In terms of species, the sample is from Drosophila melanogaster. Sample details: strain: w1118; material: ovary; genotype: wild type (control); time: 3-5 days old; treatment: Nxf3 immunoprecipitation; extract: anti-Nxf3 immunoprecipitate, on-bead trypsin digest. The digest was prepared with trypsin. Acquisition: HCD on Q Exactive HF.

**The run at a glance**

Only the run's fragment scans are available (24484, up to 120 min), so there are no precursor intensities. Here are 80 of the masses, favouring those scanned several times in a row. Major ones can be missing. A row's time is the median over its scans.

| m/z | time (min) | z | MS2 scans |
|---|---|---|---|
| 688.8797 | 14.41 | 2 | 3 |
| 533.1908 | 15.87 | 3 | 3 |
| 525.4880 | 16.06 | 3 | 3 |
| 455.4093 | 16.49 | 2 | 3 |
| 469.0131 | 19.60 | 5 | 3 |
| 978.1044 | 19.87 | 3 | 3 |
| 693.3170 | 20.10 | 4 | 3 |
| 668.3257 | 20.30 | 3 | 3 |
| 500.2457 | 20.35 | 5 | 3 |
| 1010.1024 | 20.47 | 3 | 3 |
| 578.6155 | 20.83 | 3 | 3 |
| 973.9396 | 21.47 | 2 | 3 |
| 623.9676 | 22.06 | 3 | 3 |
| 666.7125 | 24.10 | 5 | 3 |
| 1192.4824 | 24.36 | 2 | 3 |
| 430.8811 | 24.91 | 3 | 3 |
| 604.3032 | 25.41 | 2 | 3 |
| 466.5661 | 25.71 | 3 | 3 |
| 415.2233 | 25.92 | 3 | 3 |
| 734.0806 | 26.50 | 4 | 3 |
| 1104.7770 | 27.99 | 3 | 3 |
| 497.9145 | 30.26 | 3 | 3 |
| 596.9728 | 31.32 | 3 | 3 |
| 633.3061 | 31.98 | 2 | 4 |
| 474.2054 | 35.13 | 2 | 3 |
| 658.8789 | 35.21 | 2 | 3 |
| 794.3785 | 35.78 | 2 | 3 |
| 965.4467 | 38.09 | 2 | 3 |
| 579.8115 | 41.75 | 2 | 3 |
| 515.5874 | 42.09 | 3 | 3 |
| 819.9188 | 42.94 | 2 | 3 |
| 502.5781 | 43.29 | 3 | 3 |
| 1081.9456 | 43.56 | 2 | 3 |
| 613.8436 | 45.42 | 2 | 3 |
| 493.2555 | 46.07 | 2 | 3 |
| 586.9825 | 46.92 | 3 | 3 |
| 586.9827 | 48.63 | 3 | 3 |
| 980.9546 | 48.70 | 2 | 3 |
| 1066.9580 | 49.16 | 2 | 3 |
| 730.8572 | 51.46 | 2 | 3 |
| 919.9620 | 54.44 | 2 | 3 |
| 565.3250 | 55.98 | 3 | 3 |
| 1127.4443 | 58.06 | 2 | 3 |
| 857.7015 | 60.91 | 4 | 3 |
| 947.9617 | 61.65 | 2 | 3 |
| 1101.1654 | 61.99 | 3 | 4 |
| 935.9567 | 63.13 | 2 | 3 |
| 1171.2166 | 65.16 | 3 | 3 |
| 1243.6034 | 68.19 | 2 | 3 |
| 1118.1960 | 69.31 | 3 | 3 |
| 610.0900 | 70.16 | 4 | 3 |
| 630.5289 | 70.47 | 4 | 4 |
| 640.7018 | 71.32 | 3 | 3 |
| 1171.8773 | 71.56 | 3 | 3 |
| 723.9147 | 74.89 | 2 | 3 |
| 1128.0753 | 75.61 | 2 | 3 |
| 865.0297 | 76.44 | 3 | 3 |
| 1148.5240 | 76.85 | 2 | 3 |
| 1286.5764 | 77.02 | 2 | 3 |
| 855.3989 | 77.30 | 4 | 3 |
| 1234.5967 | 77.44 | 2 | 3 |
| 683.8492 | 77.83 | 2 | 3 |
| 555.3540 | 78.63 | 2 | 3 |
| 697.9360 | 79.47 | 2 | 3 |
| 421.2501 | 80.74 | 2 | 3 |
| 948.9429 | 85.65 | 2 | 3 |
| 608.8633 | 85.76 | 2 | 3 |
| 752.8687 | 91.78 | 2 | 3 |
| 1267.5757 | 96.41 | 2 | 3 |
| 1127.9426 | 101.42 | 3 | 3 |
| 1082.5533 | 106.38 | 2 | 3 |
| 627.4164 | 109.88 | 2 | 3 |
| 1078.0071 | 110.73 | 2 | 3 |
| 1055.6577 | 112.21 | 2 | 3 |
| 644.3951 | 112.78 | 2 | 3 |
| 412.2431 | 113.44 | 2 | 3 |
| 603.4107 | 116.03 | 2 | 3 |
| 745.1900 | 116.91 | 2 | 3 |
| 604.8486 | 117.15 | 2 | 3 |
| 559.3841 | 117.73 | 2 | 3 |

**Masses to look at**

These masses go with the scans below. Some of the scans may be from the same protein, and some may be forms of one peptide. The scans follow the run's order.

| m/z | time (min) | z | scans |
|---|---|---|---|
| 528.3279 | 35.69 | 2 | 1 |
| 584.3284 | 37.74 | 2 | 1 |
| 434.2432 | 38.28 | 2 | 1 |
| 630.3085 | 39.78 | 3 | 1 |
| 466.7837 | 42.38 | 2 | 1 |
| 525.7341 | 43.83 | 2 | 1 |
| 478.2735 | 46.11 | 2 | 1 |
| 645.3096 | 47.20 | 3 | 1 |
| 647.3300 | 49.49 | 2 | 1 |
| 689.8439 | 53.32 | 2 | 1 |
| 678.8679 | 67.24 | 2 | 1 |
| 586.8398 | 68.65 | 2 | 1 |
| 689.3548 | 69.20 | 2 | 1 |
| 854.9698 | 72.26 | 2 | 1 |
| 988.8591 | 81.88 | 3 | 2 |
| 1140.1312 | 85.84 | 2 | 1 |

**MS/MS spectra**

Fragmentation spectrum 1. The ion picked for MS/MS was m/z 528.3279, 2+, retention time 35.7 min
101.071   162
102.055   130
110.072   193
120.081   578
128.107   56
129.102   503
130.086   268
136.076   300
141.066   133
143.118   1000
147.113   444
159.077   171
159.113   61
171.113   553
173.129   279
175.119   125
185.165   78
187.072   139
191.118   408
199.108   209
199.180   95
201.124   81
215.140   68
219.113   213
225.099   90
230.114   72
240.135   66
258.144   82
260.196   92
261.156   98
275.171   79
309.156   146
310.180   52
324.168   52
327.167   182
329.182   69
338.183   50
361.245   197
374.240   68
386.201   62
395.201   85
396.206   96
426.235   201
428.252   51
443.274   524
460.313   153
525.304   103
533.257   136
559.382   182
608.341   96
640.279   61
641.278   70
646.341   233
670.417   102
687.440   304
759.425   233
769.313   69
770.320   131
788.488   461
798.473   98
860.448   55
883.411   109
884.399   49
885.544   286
Fragment annotation: {"y1": 147.113, "y2": 260.196, "y3": 361.245, "y4": 460.313, "y5": 559.382, "y6": 687.440, "y7": 788.488, "y8": 885.544, "y8++": 443.274, "b2": 171.113, "y1-H2O": 129.102, "y1-NH3": 130.086, "y6-NH3": 670.417, "a2": 143.118, "internal-PTQ-H2O": 309.156, "internal-PTQ": 327.167, "internal-TQV": 329.182, "internal-VPTQ": 426.235, "internal-TQVV": 428.252, "internal-PTQVV": 525.304, "immonium Q": 101.071}
Putative peptide: AVPTQVVTLK (confident)

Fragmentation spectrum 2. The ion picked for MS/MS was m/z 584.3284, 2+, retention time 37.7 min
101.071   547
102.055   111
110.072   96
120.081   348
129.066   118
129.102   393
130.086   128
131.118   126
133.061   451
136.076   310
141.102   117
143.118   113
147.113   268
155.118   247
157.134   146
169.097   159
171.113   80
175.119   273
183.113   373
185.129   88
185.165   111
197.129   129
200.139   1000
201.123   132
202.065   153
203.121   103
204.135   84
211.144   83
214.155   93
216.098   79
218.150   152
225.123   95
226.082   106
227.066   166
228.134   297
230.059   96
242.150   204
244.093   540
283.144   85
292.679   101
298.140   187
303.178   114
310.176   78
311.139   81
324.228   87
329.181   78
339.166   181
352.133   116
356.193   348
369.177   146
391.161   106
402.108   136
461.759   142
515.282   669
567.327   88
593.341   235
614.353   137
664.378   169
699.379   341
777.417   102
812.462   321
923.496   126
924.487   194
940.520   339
Fragment annotation: none
Putative peptide: unknown

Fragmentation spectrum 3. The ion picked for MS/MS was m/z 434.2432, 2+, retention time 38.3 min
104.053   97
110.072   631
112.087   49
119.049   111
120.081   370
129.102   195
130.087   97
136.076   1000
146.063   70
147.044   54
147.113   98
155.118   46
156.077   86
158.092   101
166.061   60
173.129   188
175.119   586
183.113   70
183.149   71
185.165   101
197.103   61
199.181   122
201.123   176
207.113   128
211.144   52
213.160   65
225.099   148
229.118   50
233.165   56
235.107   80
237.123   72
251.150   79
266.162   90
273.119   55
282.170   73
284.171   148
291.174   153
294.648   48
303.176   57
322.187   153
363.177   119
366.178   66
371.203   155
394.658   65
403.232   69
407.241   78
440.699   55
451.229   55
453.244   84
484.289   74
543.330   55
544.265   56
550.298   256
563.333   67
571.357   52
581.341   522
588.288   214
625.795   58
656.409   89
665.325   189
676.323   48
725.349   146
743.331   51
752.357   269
Fragment annotation: {"y1": 147.113, "y2": 284.171, "y3": 371.203, "y4": 484.289, "y5": 581.341, "y5++": 291.174, "y1-H2O": 129.102, "y1-NH3": 130.087, "y2-H2O": 266.162, "y5-H2O": 563.333, "y5-H2O++": 282.170, "a1": 146.063, "immonium M": 104.053, "immonium H": 110.072}
Putative peptide: [Acetyl]-MIPLSHK (probable)

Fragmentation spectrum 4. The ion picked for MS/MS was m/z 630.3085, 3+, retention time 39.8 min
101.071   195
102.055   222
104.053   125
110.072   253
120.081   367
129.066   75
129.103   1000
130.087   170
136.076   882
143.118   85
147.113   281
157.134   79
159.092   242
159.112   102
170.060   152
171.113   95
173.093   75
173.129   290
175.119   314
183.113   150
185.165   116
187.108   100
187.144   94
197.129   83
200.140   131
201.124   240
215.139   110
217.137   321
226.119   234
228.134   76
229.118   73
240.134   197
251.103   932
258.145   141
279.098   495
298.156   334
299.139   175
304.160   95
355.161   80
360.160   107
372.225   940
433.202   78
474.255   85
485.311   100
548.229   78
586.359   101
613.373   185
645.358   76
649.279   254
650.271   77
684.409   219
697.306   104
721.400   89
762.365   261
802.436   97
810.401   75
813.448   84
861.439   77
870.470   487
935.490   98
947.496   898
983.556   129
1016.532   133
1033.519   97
Fragment annotation: {"y1": 175.119, "y2": 304.160, "y3": 433.202, "y4": 548.229, "y5": 649.279, "y6": 762.365, "y7": 861.439, "b2": 258.145, "b2-H2O": 240.134, "a1": 102.055}
Putative peptide: EKPAADLESSVLTDEER (probable)

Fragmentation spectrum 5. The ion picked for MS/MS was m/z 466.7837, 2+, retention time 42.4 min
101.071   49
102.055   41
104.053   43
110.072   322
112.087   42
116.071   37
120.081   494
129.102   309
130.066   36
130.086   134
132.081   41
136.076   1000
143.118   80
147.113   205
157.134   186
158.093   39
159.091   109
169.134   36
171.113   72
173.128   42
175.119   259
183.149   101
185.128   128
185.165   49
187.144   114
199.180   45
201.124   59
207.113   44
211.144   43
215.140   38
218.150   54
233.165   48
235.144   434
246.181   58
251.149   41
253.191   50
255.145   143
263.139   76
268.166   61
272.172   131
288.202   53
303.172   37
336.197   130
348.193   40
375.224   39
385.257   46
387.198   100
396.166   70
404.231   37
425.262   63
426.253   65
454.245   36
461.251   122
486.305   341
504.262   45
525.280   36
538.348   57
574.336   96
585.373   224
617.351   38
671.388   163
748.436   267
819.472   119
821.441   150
Fragment annotation: {"y1": 175.119, "y2": 272.172, "y3": 385.257, "y4": 486.305, "y5": 585.373, "y6": 748.436, "y7": 819.472, "b2": 185.128, "b3": 348.193, "y1-NH3": 158.093, "y2-NH3": 255.145, "y4-NH3++": 235.144, "a2": 157.134, "internal-VT-CO": 173.128, "internal-LP-CO": 183.149, "internal-TL-CO": 187.144, "internal-VT": 201.124, "internal-LP": 211.144, "internal-TL": 215.140, "internal-YV": 263.139, "immonium R-NH3": 112.087, "immonium Y": 136.076}
Putative peptide: LAYVTLPR (confident)

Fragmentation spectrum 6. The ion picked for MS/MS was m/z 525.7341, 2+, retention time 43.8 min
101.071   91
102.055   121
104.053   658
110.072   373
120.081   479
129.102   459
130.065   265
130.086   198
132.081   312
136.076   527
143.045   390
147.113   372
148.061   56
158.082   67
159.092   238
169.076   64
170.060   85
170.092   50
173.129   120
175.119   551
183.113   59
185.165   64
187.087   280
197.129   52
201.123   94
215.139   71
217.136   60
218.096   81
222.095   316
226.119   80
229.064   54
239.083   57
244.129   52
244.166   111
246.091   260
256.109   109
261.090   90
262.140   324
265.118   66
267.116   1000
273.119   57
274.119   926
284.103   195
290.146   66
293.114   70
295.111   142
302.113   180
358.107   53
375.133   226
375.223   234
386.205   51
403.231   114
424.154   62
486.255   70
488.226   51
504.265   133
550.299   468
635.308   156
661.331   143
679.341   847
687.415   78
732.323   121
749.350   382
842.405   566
Fragment annotation: {"y1": 147.113, "y2": 262.140, "y3": 375.223, "y4": 504.265, "y5": 635.308, "y6": 749.350, "b2": 302.113, "y1-H2O": 129.102, "y1-NH3": 130.086, "y2-H2O": 244.129, "y4-H2O": 486.255, "y6-NH3": 732.323, "b2-H2O": 284.103, "a2": 274.119, "internal-NME": 375.133, "immonium E": 102.055, "immonium M": 104.053, "immonium W": 159.092}
Putative peptide: DWNMELDK (confident)

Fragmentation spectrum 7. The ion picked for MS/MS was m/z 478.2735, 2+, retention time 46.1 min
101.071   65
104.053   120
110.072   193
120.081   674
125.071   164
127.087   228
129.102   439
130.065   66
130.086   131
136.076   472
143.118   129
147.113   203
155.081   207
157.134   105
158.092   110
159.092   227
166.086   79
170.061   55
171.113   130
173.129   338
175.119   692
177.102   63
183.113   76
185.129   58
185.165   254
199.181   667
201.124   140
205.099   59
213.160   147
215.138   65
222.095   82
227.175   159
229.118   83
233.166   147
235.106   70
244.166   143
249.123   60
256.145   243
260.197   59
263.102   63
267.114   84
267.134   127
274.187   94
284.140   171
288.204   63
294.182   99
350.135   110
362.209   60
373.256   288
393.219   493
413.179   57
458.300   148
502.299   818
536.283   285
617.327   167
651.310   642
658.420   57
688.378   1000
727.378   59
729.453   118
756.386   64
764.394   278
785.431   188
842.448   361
Fragment annotation: {"y1": 175.119, "y2": 274.187, "y3": 373.256, "y4": 502.299, "y5": 688.378, "y6": 785.431, "y6++": 393.219, "y7": 842.448, "b2": 171.113, "y1-NH3": 158.092, "a2": 143.118, "internal-PWE": 413.179, "immonium W": 159.092}
Putative peptide: LGPWEVVR (confident)

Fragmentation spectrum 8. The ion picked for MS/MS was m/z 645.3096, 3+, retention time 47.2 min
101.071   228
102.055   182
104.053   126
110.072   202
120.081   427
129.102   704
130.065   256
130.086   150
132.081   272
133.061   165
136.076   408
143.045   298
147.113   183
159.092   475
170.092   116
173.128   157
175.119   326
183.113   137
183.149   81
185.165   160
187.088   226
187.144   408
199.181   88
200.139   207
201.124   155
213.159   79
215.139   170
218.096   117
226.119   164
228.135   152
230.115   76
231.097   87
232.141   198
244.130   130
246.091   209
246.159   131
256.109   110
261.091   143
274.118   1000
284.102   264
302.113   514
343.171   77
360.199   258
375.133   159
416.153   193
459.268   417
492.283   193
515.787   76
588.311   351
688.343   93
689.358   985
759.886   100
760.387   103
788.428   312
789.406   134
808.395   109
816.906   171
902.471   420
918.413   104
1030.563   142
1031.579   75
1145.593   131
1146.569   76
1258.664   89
Against scan 6, the neutral mass is about 883.45 Da heavier. Shared peaks include that scan's b2. Moved by the same mass: scan 6's y1 to 1030.563 (y9 here), y2 to 1145.593 (y10 here).
Fragment annotation: {"y1": 175.119, "y2": 232.141, "y3": 360.199, "y4": 459.268, "y5": 588.311, "y6": 689.358, "y7": 788.428, "y8": 902.471, "y9": 1030.563, "y9++": 515.787, "y10": 1145.593, "y13++": 759.886, "y14++": 816.906, "b2": 302.113, "b3": 416.153, "y3-NH3": 343.171, "y14-NH3++": 808.395, "b2-H2O": 284.102, "a2": 274.118, "internal-VT-CO": 173.128, "internal-VT-H2O": 183.113, "internal-VQ-CO": 200.139, "internal-VT": 201.124, "internal-NM-CO": 218.096, "internal-VQ": 228.135, "internal-TE": 231.097, "internal-DK": 244.130, "internal-NM": 246.091, "internal-ME": 261.091, "internal-NME": 375.133, "immonium Q": 101.071, "immonium E": 102.055, "immonium M": 104.053, "immonium W": 159.092, "y13++ 13C": 760.387}
Putative peptide: DWNMELDKNVTEVQGR (confident)

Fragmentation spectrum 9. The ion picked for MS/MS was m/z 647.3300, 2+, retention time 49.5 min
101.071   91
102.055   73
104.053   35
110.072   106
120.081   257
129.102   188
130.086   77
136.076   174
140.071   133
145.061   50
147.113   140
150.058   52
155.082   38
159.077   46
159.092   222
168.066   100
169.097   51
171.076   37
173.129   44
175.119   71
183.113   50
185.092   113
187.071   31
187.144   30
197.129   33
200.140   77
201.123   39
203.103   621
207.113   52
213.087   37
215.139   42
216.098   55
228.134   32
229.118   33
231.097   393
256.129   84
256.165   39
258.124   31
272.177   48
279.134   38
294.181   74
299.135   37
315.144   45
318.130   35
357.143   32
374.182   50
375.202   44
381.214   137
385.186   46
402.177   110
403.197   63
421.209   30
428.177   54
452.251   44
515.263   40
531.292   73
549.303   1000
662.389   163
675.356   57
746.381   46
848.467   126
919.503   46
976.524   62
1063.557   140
Fragment annotation: {"y1": 147.113, "y2": 294.181, "y3": 381.214, "y4": 452.251, "y5": 549.303, "y6": 662.389, "y7": 848.467, "y8": 919.503, "y9": 976.524, "y10": 1063.557, "b2": 231.097, "b3": 318.130, "y1-H2O": 129.102, "y1-NH3": 130.086, "y5-H2O": 531.292, "b2-H2O": 213.087, "b4-H2O": 357.143, "b5-H2O": 428.177, "a2": 203.103, "internal-SG": 145.061, "internal-AS": 159.077, "internal-PA": 169.097, "internal-SGA": 216.098, "internal-PAS": 256.129, "internal-AW": 258.124, "internal-GAW": 315.144, "internal-SGAW": 402.177, "internal-PASF": 403.197, "immonium E": 102.055, "immonium F": 120.081, "immonium W": 159.092}
Putative peptide: TESGAWIPASFK (confident)

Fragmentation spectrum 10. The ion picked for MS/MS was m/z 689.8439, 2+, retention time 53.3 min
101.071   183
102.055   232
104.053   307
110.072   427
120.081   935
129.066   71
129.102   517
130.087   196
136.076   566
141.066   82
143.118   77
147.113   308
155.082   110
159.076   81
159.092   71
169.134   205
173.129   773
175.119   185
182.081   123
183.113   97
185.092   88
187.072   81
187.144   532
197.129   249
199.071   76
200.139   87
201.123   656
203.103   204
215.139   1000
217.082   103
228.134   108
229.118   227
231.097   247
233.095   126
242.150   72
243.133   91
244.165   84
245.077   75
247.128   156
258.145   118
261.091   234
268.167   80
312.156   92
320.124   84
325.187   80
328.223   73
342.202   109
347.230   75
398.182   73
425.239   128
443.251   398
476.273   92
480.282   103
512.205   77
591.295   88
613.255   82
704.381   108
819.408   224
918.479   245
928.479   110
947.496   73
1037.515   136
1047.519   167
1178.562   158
Fragment annotation: {"y1": 147.113, "y3": 347.230, "y4": 476.273, "y5": 591.295, "y6": 704.381, "y7": 819.408, "y8": 918.479, "y9": 1047.519, "y10": 1178.562, "b2": 201.123, "y1-H2O": 129.102, "y1-NH3": 130.087, "b2-H2O": 183.113, "a2": 173.129, "immonium E": 102.055, "immonium M": 104.053}
Putative peptide: SLMEVDLDESIK (confident)

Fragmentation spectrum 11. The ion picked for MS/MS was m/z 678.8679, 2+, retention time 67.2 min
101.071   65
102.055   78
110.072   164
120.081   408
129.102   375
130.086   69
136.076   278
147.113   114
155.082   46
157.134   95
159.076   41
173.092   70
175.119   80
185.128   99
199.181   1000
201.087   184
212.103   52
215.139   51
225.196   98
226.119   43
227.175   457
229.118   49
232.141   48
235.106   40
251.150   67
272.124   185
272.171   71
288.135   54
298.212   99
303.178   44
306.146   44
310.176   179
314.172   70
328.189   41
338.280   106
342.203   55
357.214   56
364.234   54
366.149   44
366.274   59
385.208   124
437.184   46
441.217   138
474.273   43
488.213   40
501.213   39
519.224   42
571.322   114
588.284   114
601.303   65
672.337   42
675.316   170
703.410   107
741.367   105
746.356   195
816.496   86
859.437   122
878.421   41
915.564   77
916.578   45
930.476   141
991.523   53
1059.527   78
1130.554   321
Fragment annotation: {"y1": 147.113, "y2": 310.176, "y3": 441.217, "y4": 588.284, "y5": 675.316, "y6": 746.356, "y7": 859.437, "y8": 930.476, "y9": 1059.527, "y10": 1130.554, "b2": 227.175, "b3": 298.212, "y1-H2O": 129.102, "y1-NH3": 130.086, "a2": 199.181, "internal-IA-CO": 157.134, "internal-AS": 159.076, "internal-AE-CO": 173.092, "internal-IA": 185.128, "internal-AE": 201.087, "internal-SF": 235.106, "internal-AEA": 272.124, "internal-ASF-H2O": 288.135, "internal-ASF": 306.146, "internal-IAE": 314.172, "internal-SFM": 366.149, "internal-IAEA": 385.208, "internal-ASFM": 437.184, "immonium E": 102.055, "immonium F": 120.081, "immonium Y": 136.076}
Putative peptide: IIAEALASFMYK (confident)

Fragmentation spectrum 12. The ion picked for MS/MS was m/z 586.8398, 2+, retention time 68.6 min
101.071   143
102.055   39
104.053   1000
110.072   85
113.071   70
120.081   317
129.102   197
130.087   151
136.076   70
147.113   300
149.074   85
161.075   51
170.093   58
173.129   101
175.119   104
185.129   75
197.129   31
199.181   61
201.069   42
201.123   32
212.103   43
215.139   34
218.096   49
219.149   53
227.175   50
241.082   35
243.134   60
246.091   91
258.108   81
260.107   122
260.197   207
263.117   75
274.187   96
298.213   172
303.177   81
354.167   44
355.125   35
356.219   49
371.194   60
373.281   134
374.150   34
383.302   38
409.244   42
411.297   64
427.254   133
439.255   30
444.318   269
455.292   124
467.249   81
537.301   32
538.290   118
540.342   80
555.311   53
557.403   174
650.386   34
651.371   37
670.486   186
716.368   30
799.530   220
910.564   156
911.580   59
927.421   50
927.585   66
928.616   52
Fragment annotation: {"y1": 147.113, "y2": 260.197, "y3": 373.281, "y4": 444.318, "y5": 557.403, "y6": 670.486, "y7": 799.530, "y8": 927.585, "b3": 246.091, "b4": 374.150, "y1-H2O": 129.102, "y1-NH3": 130.087, "y8-NH3": 910.564, "y8-H2O++": 455.292, "a3": 218.096, "internal-IA": 185.129, "internal-LI-CO": 199.181, "internal-EL-CO": 215.139, "internal-LI": 227.175, "internal-EL": 243.134, "internal-QE": 258.108, "internal-MQ": 260.107, "internal-LIA": 298.213, "internal-ELI": 356.219, "internal-QEL": 371.194, "internal-LIAL": 411.297, "internal-ELIA": 427.254, "immonium Q": 101.071, "immonium E": 102.055, "immonium M": 104.053}
Putative peptide: GGMQELIALIK (confident)

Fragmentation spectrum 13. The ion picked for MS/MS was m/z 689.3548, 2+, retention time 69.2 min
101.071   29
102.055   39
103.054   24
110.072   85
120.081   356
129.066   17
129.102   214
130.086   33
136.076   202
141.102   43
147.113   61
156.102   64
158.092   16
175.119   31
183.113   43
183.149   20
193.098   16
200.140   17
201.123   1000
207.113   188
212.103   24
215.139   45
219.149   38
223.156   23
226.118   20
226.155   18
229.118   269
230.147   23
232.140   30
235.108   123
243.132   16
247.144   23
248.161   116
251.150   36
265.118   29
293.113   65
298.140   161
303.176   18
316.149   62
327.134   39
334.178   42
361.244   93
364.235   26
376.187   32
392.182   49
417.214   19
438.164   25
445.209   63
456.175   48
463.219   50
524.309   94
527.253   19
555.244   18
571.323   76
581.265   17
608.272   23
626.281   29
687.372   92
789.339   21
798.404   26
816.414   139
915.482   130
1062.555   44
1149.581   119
Fragment annotation: {"y1": 147.113, "y2": 248.161, "y3": 361.244, "y4": 524.309, "y5": 687.372, "y6": 816.414, "y7": 915.482, "y8": 1062.555, "y9": 1149.581, "b2": 229.118, "b3": 316.149, "b4": 463.219, "y1-H2O": 129.102, "y1-NH3": 130.086, "y2-H2O": 230.147, "y6-H2O": 798.404, "b3-H2O": 298.140, "b4-H2O": 445.209, "a2": 201.123, "internal-SF-CO": 207.113, "internal-LT": 215.139, "internal-FV-CO": 219.149, "internal-SF": 235.108, "internal-FV": 247.144, "internal-EY-CO": 265.118, "internal-EY": 293.113, "internal-YY": 327.134, "internal-SFV": 334.178, "internal-FVE": 376.187, "internal-VEY": 392.182, "internal-EYY-H2O": 438.164, "internal-EYY": 456.175, "internal-VEYY": 555.244, "immonium E": 102.055, "immonium F": 120.081, "immonium Y": 136.076}
Putative peptide: DISFVEYYLTK (confident)

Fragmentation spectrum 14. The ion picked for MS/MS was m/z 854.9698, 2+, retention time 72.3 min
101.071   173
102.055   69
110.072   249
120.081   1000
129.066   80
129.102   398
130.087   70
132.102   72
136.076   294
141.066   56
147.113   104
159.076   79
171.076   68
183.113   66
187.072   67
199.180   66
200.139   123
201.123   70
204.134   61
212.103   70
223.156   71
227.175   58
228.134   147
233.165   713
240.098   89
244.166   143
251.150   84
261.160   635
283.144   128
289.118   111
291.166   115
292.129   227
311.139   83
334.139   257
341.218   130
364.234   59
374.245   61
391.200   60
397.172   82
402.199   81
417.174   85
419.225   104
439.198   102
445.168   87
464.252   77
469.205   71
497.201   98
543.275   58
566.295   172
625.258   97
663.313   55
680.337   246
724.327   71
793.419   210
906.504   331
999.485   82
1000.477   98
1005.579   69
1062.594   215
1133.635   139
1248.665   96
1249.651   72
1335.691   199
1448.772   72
Fragment annotation: {"y1": 147.113, "y3": 291.166, "y4": 419.225, "y5": 566.295, "y6": 680.337, "y7": 793.419, "y8": 906.504, "y9": 1005.579, "y10": 1062.594, "y11": 1133.635, "y12": 1248.665, "y13": 1335.691, "y14": 1448.772, "b2": 261.160, "b3": 374.245, "y1-H2O": 129.102, "y1-NH3": 130.087, "y4-NH3": 402.199, "y6-NH3": 663.313, "a2": 233.165, "internal-AG": 129.066, "internal-DA-CO": 159.076, "internal-LS-H2O": 183.113, "internal-DA": 187.072, "internal-LL-CO": 199.180, "internal-LN-CO": 200.139, "internal-LS": 201.123, "internal-LL": 227.175, "internal-LN": 228.134, "internal-LLN": 341.218, "immonium Q": 101.071, "immonium F": 120.081}
Putative peptide: FLLSDAGVLLNFQGSK (confident)

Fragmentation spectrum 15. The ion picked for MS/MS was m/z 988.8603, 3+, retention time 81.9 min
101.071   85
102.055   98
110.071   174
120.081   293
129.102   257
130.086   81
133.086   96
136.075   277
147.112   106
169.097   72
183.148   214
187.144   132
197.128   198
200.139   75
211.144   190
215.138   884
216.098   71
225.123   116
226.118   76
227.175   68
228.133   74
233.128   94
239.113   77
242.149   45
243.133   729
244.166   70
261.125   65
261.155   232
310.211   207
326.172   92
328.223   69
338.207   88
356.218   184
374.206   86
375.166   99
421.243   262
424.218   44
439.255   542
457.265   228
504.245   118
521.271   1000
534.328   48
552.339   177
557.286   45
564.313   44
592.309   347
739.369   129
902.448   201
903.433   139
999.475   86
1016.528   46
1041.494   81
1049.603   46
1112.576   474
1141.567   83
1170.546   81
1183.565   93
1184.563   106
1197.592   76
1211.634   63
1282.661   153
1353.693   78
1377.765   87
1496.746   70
Fragment annotation: {"y1": 147.112, "y2": 261.155, "y3": 424.218, "y4": 521.271, "y5": 592.309, "y6": 739.369, "y7": 902.448, "y9": 1112.576, "y10": 1211.634, "y11": 1282.661, "y12": 1353.693, "y21++": 1197.592, "b2": 243.133, "b3": 356.218, "b4": 457.265, "y1-H2O": 129.102, "y1-NH3": 130.086, "y4-NH3": 504.245, "b2-H2O": 225.123, "b3-H2O": 338.207, "b4-H2O": 439.255, "b5-H2O": 552.339, "b10-NH3": 1141.567, "a1": 102.055, "a2": 215.138, "a3": 328.223, "internal-AP": 169.097, "internal-PI-CO": 183.148, "internal-VP": 197.128, "internal-PI": 211.144, "internal-QS": 216.098, "internal-LI": 227.175, "internal-PY-CO": 233.128, "internal-TH": 239.113, "internal-AAV": 242.149, "internal-PY": 261.125, "internal-VPI": 310.211, "internal-PIY": 374.206, "internal-PYN": 375.166, "immonium Q": 101.071, "immonium H": 110.071, "immonium F": 120.081, "immonium Y": 136.075}
Putative peptide: ELITILEQSMLTHTAAVPIYFAPYNK via the M+1 peak (confident)

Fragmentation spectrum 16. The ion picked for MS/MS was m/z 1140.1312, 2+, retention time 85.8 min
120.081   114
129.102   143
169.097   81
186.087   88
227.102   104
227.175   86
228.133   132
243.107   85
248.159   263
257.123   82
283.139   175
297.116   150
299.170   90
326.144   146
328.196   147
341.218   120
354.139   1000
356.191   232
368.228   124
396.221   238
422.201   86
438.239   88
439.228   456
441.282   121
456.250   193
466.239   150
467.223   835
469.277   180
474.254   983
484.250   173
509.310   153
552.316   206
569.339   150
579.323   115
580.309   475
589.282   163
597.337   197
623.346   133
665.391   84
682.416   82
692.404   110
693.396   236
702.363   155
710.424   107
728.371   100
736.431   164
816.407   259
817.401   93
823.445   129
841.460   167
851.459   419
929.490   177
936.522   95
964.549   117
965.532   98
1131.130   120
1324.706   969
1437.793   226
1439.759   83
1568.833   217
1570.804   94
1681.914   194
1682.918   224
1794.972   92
Fragment annotation: {"y2": 248.159, "y4": 474.254, "y5": 589.282, "y6": 702.363, "y7": 816.407, "y8": 929.490, "y12": 1324.706, "y13": 1437.793, "y14": 1568.833, "y15": 1681.914, "b2": 186.087, "b3": 257.123, "b6": 484.250, "b7": 597.337, "b8": 710.424, "b9": 841.460, "y1-H2O": 129.102, "y4-H2O": 456.250, "b4-NH3": 297.116, "b5-NH3": 354.139, "b6-H2O": 466.239, "b6-NH3": 467.223, "b7-H2O": 579.323, "b7-NH3": 580.309, "b8-H2O": 692.404, "b8-NH3": 693.396, "b9-H2O": 823.445, "b10-H2O": 936.522, "a7": 569.339, "internal-PA": 169.097, "internal-PE": 227.102, "internal-LI": 227.175, "internal-NI": 228.133, "internal-GAGG": 243.107, "internal-PAN": 283.139, "internal-ANI": 299.170, "internal-NIL": 341.218, "internal-LPAN": 396.221, "internal-PANIL": 509.310, "internal-PANILN": 623.346, "y15 13C": 1682.918}
Putative peptide: QGAGGLILMLPANILNLDPETK via the M+1 peak (confident)

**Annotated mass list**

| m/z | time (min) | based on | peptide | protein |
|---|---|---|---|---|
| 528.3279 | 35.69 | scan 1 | AVPTQVVTLK | piwi |
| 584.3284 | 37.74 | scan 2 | not assigned | - |
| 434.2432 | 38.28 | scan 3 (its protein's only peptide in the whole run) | [Acetyl]-MIPLSHK | ZnT86D (rests on one peptide) |
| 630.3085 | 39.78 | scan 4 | EKPAADLESSVLTDEER | Gnf1 |
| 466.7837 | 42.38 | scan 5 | LAYVTLPR | mRpL23 |
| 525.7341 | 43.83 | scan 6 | DWNMELDK | piwi |
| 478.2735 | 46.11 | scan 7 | LGPWEVVR | Gnf1 |
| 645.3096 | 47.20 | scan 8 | DWNMELDKNVTEVQGR | piwi |
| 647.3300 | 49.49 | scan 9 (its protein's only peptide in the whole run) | TESGAWIPASFK | ATP-dependent RNA helicase DDX54 (Q8SY39) (rests on one peptide) |
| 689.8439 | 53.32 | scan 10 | SLMEVDLDESIK | Gnf1 |
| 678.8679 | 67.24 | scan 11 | IIAEALASFMYK | Nicalin (Q8MZ34) |
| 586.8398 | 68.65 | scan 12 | GGMQELIALIK | Gnf1 |
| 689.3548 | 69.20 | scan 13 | DISFVEYYLTK | piwi |
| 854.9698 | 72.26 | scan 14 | FLLSDAGVLLNFQGSK | Nicalin (Q8MZ34) |
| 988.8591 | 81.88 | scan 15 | ELITILEQSMLTHTAAVPIYFAPYNK via the M+1 peak | Nicalin (Q8MZ34) |
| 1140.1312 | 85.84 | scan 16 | QGAGGLILMLPANILNLDPETK via the M+1 peak | Nicalin (Q8MZ34) |

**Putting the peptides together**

- Scans 1, 6, 8 and 13: 4 peptides of Protein piwi (piwi, Q9VKM1). These scans cover residues 321-331, 421-436 and 563-572 of its 843 residues.
- Scans 4, 7, 10 and 12: 4 peptides of Replication factor C subunit 1 (Gnf1, P35600). These scans cover residues 128-139, 185-201, 567-577 and 677-684 of its 986 residues.
- Scans 11, 14, 15 and 16: 4 peptides of Nicalin (CG4972, Q8MZ34). These scans cover residues 94-141, 271-286 and 417-428 of its 561 residues.